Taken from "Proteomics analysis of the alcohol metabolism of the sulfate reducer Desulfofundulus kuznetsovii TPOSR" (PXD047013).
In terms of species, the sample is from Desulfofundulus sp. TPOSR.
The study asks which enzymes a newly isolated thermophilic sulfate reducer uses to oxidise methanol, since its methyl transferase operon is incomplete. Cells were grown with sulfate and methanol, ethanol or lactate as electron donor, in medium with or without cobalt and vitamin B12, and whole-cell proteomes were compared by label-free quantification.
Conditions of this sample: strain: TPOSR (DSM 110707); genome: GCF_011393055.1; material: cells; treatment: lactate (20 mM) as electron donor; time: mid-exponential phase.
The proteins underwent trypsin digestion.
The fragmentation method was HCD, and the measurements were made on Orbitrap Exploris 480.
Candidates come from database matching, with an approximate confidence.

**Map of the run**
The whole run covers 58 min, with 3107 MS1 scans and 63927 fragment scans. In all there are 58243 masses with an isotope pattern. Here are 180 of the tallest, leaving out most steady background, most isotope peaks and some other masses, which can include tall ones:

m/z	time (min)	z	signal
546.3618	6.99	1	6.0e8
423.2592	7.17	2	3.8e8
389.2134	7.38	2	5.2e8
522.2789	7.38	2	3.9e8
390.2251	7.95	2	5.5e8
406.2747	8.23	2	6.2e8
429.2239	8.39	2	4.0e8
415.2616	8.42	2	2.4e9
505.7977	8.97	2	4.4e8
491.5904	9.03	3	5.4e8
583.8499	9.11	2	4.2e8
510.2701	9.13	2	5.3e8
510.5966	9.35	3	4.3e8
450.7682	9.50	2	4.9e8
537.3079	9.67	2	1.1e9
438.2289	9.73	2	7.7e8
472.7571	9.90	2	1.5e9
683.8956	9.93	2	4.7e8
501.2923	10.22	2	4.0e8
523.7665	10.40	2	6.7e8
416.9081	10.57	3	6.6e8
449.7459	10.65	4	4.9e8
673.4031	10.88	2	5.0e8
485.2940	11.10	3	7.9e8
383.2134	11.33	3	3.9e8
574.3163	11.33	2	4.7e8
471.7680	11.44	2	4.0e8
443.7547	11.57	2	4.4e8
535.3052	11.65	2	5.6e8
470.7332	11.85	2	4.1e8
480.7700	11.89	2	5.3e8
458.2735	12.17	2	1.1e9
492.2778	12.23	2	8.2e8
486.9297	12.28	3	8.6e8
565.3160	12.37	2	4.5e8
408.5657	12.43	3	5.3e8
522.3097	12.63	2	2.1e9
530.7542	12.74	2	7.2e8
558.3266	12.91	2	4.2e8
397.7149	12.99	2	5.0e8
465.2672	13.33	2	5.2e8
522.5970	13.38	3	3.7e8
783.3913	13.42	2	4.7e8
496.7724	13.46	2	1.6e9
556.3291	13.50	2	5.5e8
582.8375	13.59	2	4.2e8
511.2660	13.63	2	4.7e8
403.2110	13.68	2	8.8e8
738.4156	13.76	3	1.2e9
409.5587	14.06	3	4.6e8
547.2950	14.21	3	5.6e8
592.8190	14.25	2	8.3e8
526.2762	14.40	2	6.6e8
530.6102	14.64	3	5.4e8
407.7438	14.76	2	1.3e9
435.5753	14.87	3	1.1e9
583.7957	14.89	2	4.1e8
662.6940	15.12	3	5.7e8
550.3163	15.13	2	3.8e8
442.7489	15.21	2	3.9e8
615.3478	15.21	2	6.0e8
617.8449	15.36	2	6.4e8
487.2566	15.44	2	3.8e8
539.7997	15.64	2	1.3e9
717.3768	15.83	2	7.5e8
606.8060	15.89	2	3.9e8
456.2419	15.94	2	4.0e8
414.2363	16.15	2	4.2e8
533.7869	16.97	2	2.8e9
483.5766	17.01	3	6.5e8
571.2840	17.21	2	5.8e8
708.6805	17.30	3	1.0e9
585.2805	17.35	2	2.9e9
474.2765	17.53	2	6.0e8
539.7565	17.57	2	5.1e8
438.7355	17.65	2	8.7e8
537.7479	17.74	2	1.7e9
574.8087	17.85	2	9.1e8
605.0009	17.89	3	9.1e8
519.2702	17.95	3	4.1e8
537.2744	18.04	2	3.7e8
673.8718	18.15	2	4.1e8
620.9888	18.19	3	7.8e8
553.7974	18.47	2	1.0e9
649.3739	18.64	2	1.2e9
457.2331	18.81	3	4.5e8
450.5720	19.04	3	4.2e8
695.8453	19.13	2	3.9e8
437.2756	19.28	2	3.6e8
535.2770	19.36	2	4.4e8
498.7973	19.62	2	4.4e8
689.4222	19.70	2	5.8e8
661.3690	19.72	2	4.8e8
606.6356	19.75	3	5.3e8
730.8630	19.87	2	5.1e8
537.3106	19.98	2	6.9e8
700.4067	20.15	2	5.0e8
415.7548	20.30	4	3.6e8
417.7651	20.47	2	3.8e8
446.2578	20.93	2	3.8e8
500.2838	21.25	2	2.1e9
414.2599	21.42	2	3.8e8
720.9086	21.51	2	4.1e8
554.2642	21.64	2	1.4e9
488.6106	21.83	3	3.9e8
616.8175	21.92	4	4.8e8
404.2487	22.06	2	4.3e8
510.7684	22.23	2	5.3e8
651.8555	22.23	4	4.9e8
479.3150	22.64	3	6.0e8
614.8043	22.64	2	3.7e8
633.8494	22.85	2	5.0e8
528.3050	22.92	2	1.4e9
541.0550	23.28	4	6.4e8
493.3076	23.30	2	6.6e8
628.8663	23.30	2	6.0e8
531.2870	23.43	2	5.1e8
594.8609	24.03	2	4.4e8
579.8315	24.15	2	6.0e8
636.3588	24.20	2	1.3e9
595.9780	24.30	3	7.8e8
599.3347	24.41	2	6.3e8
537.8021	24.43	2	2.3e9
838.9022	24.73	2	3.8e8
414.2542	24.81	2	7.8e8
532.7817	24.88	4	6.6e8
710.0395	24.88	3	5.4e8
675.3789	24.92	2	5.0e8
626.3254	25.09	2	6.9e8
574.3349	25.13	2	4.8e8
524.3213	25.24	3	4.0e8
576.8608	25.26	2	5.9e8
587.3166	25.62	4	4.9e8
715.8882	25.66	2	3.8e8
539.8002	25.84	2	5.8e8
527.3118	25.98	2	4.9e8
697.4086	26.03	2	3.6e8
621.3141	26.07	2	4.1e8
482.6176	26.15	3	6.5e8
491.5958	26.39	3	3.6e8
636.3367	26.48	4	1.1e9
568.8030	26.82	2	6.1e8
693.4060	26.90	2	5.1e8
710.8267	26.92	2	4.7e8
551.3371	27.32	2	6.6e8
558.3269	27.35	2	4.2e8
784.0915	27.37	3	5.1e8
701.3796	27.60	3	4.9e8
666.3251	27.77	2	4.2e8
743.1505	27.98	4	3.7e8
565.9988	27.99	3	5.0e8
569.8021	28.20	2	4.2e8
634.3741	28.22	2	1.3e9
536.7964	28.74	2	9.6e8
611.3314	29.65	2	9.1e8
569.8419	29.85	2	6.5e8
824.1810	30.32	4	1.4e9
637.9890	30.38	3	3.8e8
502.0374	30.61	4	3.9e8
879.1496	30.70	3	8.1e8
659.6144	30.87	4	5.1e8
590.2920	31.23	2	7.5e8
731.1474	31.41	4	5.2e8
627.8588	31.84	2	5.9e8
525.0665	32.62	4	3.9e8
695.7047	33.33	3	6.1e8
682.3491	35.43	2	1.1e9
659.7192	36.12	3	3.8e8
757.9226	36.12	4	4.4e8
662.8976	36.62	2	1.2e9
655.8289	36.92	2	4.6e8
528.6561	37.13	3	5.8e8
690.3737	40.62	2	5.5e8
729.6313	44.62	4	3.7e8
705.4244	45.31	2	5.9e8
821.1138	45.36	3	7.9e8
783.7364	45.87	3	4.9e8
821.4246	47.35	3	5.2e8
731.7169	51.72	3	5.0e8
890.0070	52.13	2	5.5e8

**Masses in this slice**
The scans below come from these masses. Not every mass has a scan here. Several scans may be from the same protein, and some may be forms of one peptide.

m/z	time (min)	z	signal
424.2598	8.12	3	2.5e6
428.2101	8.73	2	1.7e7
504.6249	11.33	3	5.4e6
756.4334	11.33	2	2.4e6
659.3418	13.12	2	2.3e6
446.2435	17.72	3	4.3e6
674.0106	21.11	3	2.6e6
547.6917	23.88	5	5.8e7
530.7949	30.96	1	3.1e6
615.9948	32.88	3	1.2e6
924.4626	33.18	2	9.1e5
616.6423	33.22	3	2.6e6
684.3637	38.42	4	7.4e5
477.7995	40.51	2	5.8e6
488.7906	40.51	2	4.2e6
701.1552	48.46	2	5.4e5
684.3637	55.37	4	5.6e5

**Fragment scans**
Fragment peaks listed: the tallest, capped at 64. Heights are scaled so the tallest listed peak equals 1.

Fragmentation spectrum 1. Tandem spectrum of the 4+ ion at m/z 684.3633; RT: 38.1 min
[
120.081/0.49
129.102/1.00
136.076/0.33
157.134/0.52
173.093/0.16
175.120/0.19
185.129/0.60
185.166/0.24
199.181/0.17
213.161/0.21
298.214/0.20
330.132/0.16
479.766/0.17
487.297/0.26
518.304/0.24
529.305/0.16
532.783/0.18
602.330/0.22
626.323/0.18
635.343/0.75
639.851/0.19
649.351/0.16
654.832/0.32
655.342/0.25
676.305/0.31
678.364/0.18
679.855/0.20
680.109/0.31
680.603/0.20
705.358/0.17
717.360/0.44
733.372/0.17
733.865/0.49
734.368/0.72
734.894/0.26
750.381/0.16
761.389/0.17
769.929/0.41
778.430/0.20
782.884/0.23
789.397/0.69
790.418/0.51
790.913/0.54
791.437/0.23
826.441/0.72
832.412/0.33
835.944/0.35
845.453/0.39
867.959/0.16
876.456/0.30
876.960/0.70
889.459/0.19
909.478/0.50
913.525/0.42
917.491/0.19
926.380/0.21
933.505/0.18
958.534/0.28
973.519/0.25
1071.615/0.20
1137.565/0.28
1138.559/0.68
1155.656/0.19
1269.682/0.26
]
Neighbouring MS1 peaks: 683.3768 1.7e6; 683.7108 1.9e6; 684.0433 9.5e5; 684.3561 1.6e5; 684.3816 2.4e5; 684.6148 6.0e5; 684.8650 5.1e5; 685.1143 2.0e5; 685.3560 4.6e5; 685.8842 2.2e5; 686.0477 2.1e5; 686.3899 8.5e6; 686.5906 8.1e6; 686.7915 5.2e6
What each peak is: {"y1": 175.120, "y4": 487.297, "y5": 602.330, "y6": 717.360, "y7": 845.453, "y8": 958.534, "y8++": 479.766, "y9": 1071.615, "y14++": 778.430, "y15++": 835.944, "y16++": 909.478, "y17++": 973.519, "y17+++": 649.351, "b6": 676.305, "b7": 789.397, "b8": 917.491, "b9++": 532.783, "b14++": 782.884, "b15++": 832.412, "y14-NH3++": 769.929, "precursor-H2O++++": 679.855, "precursor-NH3++++": 680.109, "immonium F": 120.081, "immonium Y": 136.076}
Ranking:
- RPDGSYIKFDENAAVIIKDDKSPR, probability 0.99

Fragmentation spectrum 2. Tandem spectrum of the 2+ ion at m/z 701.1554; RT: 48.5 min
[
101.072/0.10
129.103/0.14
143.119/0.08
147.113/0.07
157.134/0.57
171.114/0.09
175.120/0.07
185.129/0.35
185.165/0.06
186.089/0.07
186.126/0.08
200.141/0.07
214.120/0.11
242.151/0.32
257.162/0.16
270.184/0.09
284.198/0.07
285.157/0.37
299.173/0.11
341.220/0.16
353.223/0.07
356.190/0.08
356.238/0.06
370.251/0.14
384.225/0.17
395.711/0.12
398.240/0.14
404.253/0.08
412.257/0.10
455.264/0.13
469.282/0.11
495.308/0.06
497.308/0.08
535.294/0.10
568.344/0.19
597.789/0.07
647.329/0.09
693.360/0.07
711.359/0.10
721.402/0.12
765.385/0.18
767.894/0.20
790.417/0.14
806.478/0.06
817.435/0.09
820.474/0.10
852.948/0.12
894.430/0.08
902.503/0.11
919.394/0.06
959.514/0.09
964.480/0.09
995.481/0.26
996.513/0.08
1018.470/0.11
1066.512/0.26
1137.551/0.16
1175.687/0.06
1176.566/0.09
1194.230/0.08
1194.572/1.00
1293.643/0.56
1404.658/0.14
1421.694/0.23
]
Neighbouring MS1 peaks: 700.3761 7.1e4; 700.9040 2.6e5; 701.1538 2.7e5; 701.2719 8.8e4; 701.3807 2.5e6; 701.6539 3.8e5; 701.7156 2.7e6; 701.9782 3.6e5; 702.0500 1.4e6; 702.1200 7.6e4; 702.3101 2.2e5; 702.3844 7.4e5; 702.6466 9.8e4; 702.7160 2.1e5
What each peak is: nothing assigned
Ranking: unidentified
Seems to contain ions of: LAGGVAVIQVGAATETEMKEK/3 at m/z 701.38, with y1 147.113, b2 185.129, b3 242.151, b4 299.173, b5 398.240, y3 404.253, y4 535.294, b7 568.344, y6 765.385, y7 894.430, y9 1066.512, y10 1137.551, y11 1194.572, y12 1293.643, y13 1421.694

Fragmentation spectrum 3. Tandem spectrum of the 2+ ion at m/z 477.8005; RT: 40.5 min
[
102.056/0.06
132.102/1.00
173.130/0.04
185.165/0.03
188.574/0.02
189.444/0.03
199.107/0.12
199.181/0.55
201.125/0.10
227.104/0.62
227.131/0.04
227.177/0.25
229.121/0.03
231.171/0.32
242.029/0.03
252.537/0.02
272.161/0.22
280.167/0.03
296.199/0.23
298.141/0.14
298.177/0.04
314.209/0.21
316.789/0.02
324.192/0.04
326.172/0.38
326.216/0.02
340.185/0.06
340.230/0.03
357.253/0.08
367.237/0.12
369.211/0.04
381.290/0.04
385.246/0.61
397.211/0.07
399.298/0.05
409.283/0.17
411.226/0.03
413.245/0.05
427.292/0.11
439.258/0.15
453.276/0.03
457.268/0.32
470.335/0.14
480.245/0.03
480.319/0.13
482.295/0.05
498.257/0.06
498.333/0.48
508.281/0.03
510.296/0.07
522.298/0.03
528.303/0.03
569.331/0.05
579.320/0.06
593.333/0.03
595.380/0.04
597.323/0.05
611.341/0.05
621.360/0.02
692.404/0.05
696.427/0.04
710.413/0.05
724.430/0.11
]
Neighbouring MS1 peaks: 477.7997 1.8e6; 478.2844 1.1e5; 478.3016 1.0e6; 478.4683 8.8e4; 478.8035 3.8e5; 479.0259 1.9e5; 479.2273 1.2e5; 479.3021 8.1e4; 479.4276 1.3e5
What each peak is: {"y1": 132.102, "y2": 231.171, "y4": 457.268, "y5": 528.303, "b2": 227.177, "b3": 314.209, "b4": 427.292, "b5": 498.333, "b6": 595.380, "b7": 724.430, "y4-H2O": 439.258, "y5-H2O": 510.296, "y7-H2O": 710.413, "b3-H2O": 296.199, "b4-H2O": 409.283, "b5-H2O": 480.319, "a2": 199.181, "a4": 399.298, "a5": 470.335, "int. IS-CO": 173.130, "int. PE-CO": 199.107, "int. IS": 201.125, "int. PE": 227.104, "int. EV": 229.121, "int. SLA": 272.161, "int. APE": 298.141, "int. PEV": 326.172, "int. ISLA": 385.246, "int. APEV": 397.211, "int. LAPE": 411.226, "immonium E": 102.056}
Ranking:
- IISLAPEVI, probability 0.99

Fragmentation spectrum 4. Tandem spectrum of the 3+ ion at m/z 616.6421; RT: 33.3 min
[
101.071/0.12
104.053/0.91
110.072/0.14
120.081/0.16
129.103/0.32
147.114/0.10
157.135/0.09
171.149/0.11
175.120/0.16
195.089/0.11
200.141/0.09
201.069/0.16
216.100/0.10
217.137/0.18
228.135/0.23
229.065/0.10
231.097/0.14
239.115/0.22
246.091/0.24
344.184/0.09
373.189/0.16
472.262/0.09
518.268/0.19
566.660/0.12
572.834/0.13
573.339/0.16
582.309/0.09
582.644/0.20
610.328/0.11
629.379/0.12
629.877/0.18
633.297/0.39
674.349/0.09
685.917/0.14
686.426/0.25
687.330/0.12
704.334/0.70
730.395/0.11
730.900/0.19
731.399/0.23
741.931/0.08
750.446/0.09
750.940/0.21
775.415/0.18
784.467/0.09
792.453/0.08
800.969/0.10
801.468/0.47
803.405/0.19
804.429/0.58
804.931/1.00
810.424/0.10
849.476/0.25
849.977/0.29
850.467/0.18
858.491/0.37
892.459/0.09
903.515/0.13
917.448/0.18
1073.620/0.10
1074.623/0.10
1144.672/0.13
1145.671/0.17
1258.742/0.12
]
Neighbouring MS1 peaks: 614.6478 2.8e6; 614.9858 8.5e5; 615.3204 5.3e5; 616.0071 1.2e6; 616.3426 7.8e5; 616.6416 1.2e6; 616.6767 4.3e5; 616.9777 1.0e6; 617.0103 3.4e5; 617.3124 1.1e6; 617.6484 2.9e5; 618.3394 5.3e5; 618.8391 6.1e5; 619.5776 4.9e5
What each peak is: {"y1": 175.120, "y5": 518.268, "y6": 633.297, "y7": 704.334, "y8": 803.405, "y9": 917.448, "b3": 373.189, "b4": 472.262, "b5-H2O": 582.309, "a2": 217.137, "immonium Q": 101.071, "immonium M": 104.053}
Ranking:
- MIQVQSMLNVADNTGAR, probability 0.99

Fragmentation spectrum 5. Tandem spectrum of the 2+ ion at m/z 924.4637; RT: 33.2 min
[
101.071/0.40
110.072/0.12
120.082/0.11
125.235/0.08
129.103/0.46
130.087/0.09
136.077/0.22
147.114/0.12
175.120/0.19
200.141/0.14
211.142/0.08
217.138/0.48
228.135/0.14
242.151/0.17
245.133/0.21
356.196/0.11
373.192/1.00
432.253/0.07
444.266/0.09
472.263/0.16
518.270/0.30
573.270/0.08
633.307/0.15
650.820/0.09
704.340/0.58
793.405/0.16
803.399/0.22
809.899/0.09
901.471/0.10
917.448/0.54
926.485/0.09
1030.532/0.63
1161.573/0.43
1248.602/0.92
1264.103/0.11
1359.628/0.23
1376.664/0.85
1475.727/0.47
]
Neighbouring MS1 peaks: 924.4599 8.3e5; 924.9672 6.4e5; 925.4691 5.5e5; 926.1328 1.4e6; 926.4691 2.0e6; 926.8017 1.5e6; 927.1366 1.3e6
The same neutral mass as scan 4, in a different charge state and at about the same time. Recurring here: scan 4's b3, b4, y1, y5, y7, y8 and y9.
What each peak is: {"y1": 175.120, "y5": 518.270, "y7": 704.340, "y8": 803.399, "y9": 917.448, "y10": 1030.532, "y11": 1161.573, "y12": 1248.602, "y13": 1376.664, "y14": 1475.727, "b2": 245.133, "b3": 373.192, "b4": 472.263, "y13-NH3": 1359.628, "a2": 217.138, "a4": 444.266, "int. QV-CO": 200.141, "int. QV": 228.135, "int. IQ": 242.151, "int. QVQ": 356.196, "immonium Q": 101.071}
Ranking:
- MIQVQSMLNVADNTGAR, probability 0.99

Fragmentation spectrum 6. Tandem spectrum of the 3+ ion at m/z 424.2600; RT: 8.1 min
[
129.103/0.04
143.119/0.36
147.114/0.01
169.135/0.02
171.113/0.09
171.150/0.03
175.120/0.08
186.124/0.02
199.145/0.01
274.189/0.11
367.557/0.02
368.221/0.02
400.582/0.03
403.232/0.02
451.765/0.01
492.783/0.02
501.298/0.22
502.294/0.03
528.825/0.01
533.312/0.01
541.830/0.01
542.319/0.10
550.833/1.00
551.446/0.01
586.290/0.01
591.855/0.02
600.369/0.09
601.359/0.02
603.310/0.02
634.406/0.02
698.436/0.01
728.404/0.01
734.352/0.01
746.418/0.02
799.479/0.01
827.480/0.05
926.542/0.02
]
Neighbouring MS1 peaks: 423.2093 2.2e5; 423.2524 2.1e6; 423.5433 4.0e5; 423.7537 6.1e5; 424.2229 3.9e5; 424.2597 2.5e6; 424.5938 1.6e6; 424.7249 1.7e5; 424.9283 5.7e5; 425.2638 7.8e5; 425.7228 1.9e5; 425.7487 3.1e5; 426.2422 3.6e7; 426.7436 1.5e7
What each peak is: {"y1": 175.120, "y2": 274.189, "y3": 403.232, "y6": 746.418, "y7++": 451.765, "y8++": 501.298, "y9++": 550.833, "y9+++": 367.557, "y10++": 600.369, "y10+++": 400.582, "b2": 171.113, "y6-H2O": 728.404, "y8-NH3++": 492.783, "y9-H2O++": 541.830, "y9-NH3++": 542.319, "y10-NH3++": 591.855, "a2": 143.119, "int. VV-CO": 171.150, "int. VV": 199.145}
Ranking:
- AVVVRTNKEVR, probability 0.99

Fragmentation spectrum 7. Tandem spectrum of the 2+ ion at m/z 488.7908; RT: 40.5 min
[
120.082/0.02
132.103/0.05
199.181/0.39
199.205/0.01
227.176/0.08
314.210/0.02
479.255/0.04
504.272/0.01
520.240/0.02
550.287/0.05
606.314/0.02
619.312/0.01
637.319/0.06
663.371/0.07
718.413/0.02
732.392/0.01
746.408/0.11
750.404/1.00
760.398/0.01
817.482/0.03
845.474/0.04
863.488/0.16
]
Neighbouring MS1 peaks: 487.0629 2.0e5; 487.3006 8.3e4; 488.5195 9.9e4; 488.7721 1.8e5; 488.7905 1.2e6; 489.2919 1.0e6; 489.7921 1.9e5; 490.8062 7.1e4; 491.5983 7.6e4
Compared with scan 3, the neutral mass is about 21.98 Da heavier. The peaks in common include scan 3's b2, b3 and y1. Shifted by that mass: that scan's b7 to 746.408, y5 to 550.287.
What each peak is: {"y1": 132.103, "y5": 550.287, "y6": 663.371, "y7": 750.404, "y8": 863.488, "b2": 227.176, "b3": 314.210, "b7": 746.408, "b8": 845.474, "y7-H2O": 732.392, "a2": 199.181, "a7": 718.413, "a8": 817.482}
Ranking:
- IISLAPEVI, carrying a sodium ion in place of a proton (+21.982 Da) at an undetermined site, probability 0.90

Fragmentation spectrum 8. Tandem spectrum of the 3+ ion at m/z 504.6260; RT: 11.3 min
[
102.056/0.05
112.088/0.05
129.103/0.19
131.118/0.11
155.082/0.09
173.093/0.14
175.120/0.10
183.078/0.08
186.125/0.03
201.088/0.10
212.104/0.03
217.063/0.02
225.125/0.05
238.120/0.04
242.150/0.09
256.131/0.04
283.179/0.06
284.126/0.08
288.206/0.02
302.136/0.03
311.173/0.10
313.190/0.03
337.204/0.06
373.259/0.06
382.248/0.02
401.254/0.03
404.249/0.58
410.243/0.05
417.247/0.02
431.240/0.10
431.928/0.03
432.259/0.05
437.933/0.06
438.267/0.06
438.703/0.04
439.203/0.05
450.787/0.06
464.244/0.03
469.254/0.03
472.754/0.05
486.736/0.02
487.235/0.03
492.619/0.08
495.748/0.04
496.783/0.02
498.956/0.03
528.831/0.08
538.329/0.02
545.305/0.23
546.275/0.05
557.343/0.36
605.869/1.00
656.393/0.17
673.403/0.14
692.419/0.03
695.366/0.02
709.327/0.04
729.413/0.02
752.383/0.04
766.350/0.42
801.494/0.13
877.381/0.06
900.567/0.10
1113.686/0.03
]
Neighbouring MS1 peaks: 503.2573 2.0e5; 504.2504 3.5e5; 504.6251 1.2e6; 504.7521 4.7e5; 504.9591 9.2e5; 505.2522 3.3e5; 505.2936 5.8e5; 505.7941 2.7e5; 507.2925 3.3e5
What each peak is: {"y1": 175.120, "y3": 373.259, "y5": 545.305, "y6": 673.403, "y6++": 337.204, "y7": 801.494, "y7++": 401.254, "y8": 900.567, "y8++": 450.787, "y10++": 528.831, "y11": 1113.686, "y11++": 557.343, "y12++": 605.869, "y12+++": 404.249, "y13++": 656.393, "y13+++": 437.933, "b2": 201.088, "b3": 302.136, "b2-H2O": 183.078, "b3-H2O": 284.126, "a1": 102.056, "a2": 173.093, "int. PG": 155.082, "int. KG": 186.125, "int. PGG": 212.104, "int. TPG-H2O": 238.120, "int. TPG": 256.131, "int. PGGV": 311.173, "int. GGVV": 313.190, "int. PGGVV": 410.243, "immonium R-NH3": 112.088, "y13+++ isotope": 438.267}
Ranking:
- EATPGGVVKKGDVVR, probability 0.99

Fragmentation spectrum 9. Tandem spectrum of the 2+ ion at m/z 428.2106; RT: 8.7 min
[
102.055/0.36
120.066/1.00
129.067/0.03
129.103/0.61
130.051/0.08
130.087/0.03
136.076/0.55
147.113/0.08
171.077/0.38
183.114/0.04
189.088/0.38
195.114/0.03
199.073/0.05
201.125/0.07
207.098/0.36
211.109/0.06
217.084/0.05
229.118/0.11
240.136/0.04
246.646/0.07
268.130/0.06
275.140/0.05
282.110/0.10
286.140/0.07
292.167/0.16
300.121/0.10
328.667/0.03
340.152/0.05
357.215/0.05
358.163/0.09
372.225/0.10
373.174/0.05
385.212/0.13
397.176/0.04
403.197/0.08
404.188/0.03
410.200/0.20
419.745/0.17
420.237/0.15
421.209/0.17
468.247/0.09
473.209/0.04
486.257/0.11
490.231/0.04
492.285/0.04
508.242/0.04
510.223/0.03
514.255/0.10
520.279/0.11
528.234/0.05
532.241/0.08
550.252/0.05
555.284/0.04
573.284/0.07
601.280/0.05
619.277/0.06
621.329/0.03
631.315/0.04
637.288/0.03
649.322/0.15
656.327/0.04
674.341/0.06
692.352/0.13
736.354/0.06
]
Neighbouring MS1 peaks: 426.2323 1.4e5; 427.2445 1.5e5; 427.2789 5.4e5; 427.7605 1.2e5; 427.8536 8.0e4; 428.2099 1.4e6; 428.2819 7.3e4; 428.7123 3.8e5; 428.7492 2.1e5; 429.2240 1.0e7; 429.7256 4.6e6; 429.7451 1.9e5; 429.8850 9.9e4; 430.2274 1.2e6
What each peak is: {"y1": 120.066, "y2": 207.098, "y6": 692.352, "b2": 292.167, "b3": 421.209, "b4": 520.279, "b5": 649.322, "b6": 736.354, "y1-H2O": 102.055, "y2-H2O": 189.088, "y6-H2O": 674.341, "b2-NH3": 275.140, "b3-H2O": 403.197, "b5-H2O": 631.315, "a4": 492.285, "a5": 621.329, "int. ES-H2O": 199.073, "int. EV-CO": 201.125, "int. EV-H2O": 211.109, "int. ES": 217.084, "int. EV": 229.118, "int. EVE-H2O": 340.152, "int. KEV": 357.215, "int. EVE": 358.163, "int. KEVE": 486.257, "immonium Y": 136.076}
Ranking:
- YKEVEST, probability 0.99

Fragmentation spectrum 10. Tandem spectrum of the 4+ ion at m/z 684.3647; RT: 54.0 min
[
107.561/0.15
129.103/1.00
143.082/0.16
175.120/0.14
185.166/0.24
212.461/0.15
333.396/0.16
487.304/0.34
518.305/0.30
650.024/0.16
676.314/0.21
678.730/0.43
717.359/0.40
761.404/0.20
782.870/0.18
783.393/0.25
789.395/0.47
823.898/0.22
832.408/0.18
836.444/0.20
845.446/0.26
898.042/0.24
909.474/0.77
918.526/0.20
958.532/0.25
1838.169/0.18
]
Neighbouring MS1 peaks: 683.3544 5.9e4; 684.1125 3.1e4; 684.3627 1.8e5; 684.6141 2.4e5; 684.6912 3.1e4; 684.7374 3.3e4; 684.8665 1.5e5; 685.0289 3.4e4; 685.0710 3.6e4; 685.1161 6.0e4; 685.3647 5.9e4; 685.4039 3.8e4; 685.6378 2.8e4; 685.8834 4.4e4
The same precursor as scan 1, but 16 min later. Recurring here: that scan's b14++, b15++, y1, y4, y6, y7, y8 and y16++.
What each peak is: {"y1": 175.120, "y4": 487.304, "y6": 717.359, "y7": 845.446, "y8": 958.532, "y16++": 909.474, "b6": 676.314, "b7": 789.395, "b14++": 782.870, "b15++": 832.408, "b15-NH3++": 823.898, "int. AA": 143.082}
Ranking:
- RPDGSYIKFDENAAVIIKDDKSPR, probability 0.90

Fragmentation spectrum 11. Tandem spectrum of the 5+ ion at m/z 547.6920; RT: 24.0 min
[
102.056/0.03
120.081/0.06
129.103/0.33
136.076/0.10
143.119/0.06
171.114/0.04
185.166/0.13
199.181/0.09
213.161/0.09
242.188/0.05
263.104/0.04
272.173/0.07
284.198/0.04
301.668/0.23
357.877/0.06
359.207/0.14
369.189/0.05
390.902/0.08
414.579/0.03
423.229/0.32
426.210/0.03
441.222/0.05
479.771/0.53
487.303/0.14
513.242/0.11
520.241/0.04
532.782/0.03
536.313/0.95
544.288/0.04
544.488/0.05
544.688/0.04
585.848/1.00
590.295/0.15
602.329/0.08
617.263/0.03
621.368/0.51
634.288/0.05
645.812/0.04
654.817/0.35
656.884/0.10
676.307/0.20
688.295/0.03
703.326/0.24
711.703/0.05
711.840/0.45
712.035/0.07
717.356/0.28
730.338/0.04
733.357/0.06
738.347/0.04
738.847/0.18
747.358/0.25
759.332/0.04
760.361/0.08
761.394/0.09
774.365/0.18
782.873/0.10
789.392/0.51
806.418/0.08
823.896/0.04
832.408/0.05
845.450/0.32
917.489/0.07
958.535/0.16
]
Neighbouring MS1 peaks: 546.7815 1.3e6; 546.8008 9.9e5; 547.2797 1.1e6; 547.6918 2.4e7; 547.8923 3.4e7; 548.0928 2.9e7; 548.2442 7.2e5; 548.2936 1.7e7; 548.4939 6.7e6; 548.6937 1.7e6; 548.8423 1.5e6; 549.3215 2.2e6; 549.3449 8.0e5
Same neutral mass as scan 1, in a different charge state, but 14 min earlier. Shared peaks include that scan's b14++, b15++, y4, y5, y6, y7, y8 and y8++.
What each peak is: {"y2": 272.173, "y3": 359.207, "y4": 487.303, "y5": 602.329, "y5++": 301.668, "y6": 717.356, "y7": 845.450, "y7++": 423.229, "y8": 958.535, "y8++": 479.771, "y9++": 536.313, "y9+++": 357.877, "y10++": 585.848, "y10+++": 390.902, "y11++": 621.368, "y11+++": 414.579, "y12++": 656.884, "b3": 369.189, "b4": 426.210, "b5": 513.242, "b6": 676.307, "b7": 789.392, "b8": 917.489, "b9++": 532.782, "b10++": 590.295, "b11++": 654.817, "b12++": 711.840, "b13++": 747.358, "b14++": 782.873, "b15++": 832.408, "b19+++": 711.703, "b11-H2O++": 645.812, "b12-NH3++": 703.326, "b13-H2O++": 738.347, "b13-NH3++": 738.847, "b14-NH3++": 774.365, "b15-NH3++": 823.896, "a7": 761.394, "precursor-NH3^5": 544.288, "int. AV-CO": 143.119, "int. AV": 171.114, "int. VI-CO": 185.166, "int. VI": 213.161, "int. IK": 242.188, "int. FD": 263.104, "int. AVI": 284.198, "int. KFDE": 520.241, "immonium E": 102.056, "immonium F": 120.081, "immonium Y": 136.076, "precursor-NH3^5 isotope": 544.488, "precursor-NH3^5 2nd isotope": 544.688, "b19+++ isotope": 712.035}
Ranking:
- RPDGSYIKFDENAAVIIKDDKSPR, probability 0.99

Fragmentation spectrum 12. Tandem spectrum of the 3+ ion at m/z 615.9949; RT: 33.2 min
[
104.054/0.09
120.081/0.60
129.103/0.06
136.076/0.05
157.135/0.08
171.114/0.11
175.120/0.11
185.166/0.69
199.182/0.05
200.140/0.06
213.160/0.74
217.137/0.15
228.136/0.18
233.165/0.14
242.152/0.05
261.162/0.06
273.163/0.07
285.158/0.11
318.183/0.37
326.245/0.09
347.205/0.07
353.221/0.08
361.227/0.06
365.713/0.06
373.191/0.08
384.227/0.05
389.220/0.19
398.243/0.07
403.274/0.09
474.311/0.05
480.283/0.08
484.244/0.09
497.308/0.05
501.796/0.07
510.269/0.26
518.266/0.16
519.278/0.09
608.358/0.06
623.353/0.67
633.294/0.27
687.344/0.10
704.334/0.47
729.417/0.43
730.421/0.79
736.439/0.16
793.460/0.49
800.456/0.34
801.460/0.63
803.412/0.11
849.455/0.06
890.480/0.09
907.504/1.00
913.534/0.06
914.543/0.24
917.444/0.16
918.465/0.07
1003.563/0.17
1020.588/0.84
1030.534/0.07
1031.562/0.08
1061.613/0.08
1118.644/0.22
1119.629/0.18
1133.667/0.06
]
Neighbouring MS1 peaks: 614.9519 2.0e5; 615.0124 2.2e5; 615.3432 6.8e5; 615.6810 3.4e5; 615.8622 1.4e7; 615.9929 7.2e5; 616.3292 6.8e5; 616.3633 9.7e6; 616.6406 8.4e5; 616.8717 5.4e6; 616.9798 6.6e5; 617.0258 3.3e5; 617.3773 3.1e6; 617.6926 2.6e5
What each peak is: {"y1": 175.120, "y5": 518.266, "y6": 633.294, "y7": 704.334, "y8": 803.412, "b3": 373.191, "b6": 687.344, "b8": 913.534, "a2": 217.137, "immonium M": 104.054, "b8 isotope": 914.543}
Ranking:
- MIQVQSILQ(+0.98)VADNTGAR via the M+1 peak, probability 0.45
- MIQVQSILQVADNTGAR via the M+2 peak, probability 0.20
- MIQVQ(+0.98)SILQVADNTGAR via the M+1 peak, probability 0.10
- something unlisted, probability 0.25
A deamidated peptide is hard to tell from a heavier isotope of the unmodified one.

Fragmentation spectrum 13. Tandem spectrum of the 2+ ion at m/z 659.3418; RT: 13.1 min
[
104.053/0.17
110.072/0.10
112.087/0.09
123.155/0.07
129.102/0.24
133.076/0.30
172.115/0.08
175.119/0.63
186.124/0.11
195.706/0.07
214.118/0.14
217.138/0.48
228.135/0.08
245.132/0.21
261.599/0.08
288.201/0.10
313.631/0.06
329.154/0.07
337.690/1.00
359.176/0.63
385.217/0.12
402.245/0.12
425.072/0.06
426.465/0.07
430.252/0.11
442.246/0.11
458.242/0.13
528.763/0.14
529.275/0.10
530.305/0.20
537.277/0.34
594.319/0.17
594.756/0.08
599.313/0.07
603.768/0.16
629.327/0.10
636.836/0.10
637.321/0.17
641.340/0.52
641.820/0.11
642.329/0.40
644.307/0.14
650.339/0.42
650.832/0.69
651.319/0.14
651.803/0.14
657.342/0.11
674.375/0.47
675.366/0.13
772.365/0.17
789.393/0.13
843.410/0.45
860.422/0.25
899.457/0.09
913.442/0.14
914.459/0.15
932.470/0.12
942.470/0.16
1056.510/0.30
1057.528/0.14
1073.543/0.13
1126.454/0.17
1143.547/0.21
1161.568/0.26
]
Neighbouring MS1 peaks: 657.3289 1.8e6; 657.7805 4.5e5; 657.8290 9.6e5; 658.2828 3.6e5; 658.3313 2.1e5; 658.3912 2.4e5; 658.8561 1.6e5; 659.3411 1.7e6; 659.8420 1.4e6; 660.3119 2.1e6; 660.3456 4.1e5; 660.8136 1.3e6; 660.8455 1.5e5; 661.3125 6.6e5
What each peak is: {"y1": 175.119, "y6": 674.375, "y6++": 337.690, "y7": 789.393, "y8": 860.422, "y10": 1073.543, "y10++": 537.277, "b2": 245.132, "b3": 359.176, "b4": 458.242, "b5": 529.275, "b6": 644.307, "b11": 1143.547, "y4-NH3": 442.246, "y6-NH3": 657.342, "y7-NH3": 772.365, "y8-NH3": 843.410, "y9-NH3": 942.470, "y10-NH3": 1056.510, "y10-NH3++": 528.763, "a2": 217.138, "precursor-H2O++": 650.339, "precursor-NH3++": 650.832, "int. NV-CO": 186.124, "int. NV": 214.118, "int. LN": 228.135, "immonium M": 104.053, "immonium R-NH3": 112.087}
Ranking:
- MLNVADNTGARR, probability 0.99

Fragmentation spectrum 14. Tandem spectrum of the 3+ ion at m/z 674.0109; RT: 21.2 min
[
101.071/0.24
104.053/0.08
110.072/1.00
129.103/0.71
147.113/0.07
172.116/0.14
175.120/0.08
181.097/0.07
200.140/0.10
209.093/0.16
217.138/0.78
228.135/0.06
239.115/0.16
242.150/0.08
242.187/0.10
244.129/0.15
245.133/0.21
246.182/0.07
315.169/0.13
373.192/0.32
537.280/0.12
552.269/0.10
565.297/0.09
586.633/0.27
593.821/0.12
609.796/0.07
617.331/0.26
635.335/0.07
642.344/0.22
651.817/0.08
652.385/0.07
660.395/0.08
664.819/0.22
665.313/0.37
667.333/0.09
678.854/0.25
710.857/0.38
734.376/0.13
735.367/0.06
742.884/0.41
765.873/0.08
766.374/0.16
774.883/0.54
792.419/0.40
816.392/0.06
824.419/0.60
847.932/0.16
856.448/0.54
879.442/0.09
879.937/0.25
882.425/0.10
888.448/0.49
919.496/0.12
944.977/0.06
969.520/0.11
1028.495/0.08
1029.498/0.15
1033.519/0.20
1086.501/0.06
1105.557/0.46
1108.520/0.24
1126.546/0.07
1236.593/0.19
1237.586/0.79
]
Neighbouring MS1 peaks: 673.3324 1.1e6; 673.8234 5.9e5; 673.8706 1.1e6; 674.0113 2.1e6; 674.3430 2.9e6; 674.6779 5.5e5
Relative to scan 5, the neutral mass is about 172.10 Da heavier. Recurring here: scan 5's b2, b3 and y1.
What each peak is: {"y1": 175.120, "y10++": 537.280, "y11++": 593.821, "y12++": 667.333, "y13++": 710.857, "y14++": 774.883, "y15++": 824.419, "y16++": 888.448, "b2": 245.133, "b3": 373.192, "y12-CH4SO++": 635.335, "y13-CH4SO++": 678.854, "y14-CH4SO++": 742.884, "y14-H2O++": 765.873, "y14-NH3++": 766.374, "y15-CH4SO++": 792.419, "y16-CH4SO++": 856.448, "y16-H2O++": 879.442, "y16-NH3++": 879.937, "a2": 217.138, "int. VQS": 315.169, "immonium Q": 101.071, "immonium M": 104.053}
Ranking:
- MIQVQSM(+15.99)LNVADNTGARR, probability 0.99

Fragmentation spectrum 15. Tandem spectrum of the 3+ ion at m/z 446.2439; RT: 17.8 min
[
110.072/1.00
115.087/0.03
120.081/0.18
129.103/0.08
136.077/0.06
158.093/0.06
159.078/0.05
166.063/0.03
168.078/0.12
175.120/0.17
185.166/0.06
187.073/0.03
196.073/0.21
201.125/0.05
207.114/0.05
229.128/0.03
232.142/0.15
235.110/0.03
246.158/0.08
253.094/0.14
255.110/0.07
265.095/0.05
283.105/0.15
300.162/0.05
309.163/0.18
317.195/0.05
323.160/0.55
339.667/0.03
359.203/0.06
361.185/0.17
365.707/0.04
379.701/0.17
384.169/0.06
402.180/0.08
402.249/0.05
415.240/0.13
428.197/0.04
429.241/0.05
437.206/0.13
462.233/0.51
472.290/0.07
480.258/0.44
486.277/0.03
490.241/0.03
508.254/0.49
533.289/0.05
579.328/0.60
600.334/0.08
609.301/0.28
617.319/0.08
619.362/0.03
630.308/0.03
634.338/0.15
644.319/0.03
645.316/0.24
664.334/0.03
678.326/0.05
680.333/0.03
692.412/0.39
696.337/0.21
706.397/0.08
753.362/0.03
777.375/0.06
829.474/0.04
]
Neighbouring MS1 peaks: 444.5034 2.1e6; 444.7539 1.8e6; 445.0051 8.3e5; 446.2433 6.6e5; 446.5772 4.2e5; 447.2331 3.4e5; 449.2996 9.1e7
What each peak is: {"y1": 175.120, "y2": 246.158, "y3": 317.195, "y4": 480.258, "y5": 579.328, "y6": 692.412, "y7": 829.474, "y7++": 415.240, "y9++": 486.277, "y11++": 600.334, "b2": 253.094, "b5": 508.254, "b6": 645.316, "b6++": 323.160, "b7++": 379.701, "b8++": 429.241, "y1-NH3": 158.093, "y2-NH3": 229.128, "b5-H2O": 490.241, "a6": 617.319, "int. YA-CO": 207.114, "int. YA": 235.110, "immonium H": 110.072, "immonium Y": 136.077}
Ranking:
- HDLAAHLVYAAR, probability 0.75
- something unlisted, probability 0.25

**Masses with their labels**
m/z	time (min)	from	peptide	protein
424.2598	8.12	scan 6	AVVVRTNKEVR	rplN
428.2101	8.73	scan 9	YKEVEST	Solute:Na+ symporter, SSS family (A0A1M6KAJ2)
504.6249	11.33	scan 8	EATPGGVVKKGDVVR	rplN
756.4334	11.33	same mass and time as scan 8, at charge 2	EATPGGVVKKGDVVR	rplN
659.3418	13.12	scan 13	MLNVADNTGARR	rplN
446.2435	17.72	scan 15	HDLAAHLVYAAR (uncertain)	-
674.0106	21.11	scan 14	MIQVQSM(+15.99)LNVADNTGARR	rplN
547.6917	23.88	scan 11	RPDGSYIKFDENAAVIIKDDKSPR	rplN
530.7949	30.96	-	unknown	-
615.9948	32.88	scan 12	MIQVQSILQ(+0.98)VADNTGAR via the M+1 peak (only a guess)	a variant or close relative of rplN, if the peptide is right
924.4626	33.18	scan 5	MIQVQSMLNVADNTGAR	rplN
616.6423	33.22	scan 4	MIQVQSMLNVADNTGAR	rplN
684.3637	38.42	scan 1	RPDGSYIKFDENAAVIIKDDKSPR	rplN
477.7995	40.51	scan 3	IISLAPEVI	rplN
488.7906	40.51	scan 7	IISLAPEVI plus a sodium ion in place of a proton (+21.982 Da), site not determined	rplN
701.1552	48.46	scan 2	unknown	-
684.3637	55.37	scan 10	RPDGSYIKFDENAAVIIKDDKSPR	rplN

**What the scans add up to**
- Scans 1, 3, 4, 5, 6, 7, 8, 10, 11, 13 and 14: 7 peptides of Large ribosomal subunit protein uL14 (rplN, A0A1M6G8W2, Desulfofundulus thermosubterraneus). These scans cover residues 1-18, 45-94 and 114-122 of its 122 residues. Scan 12 may belong here too.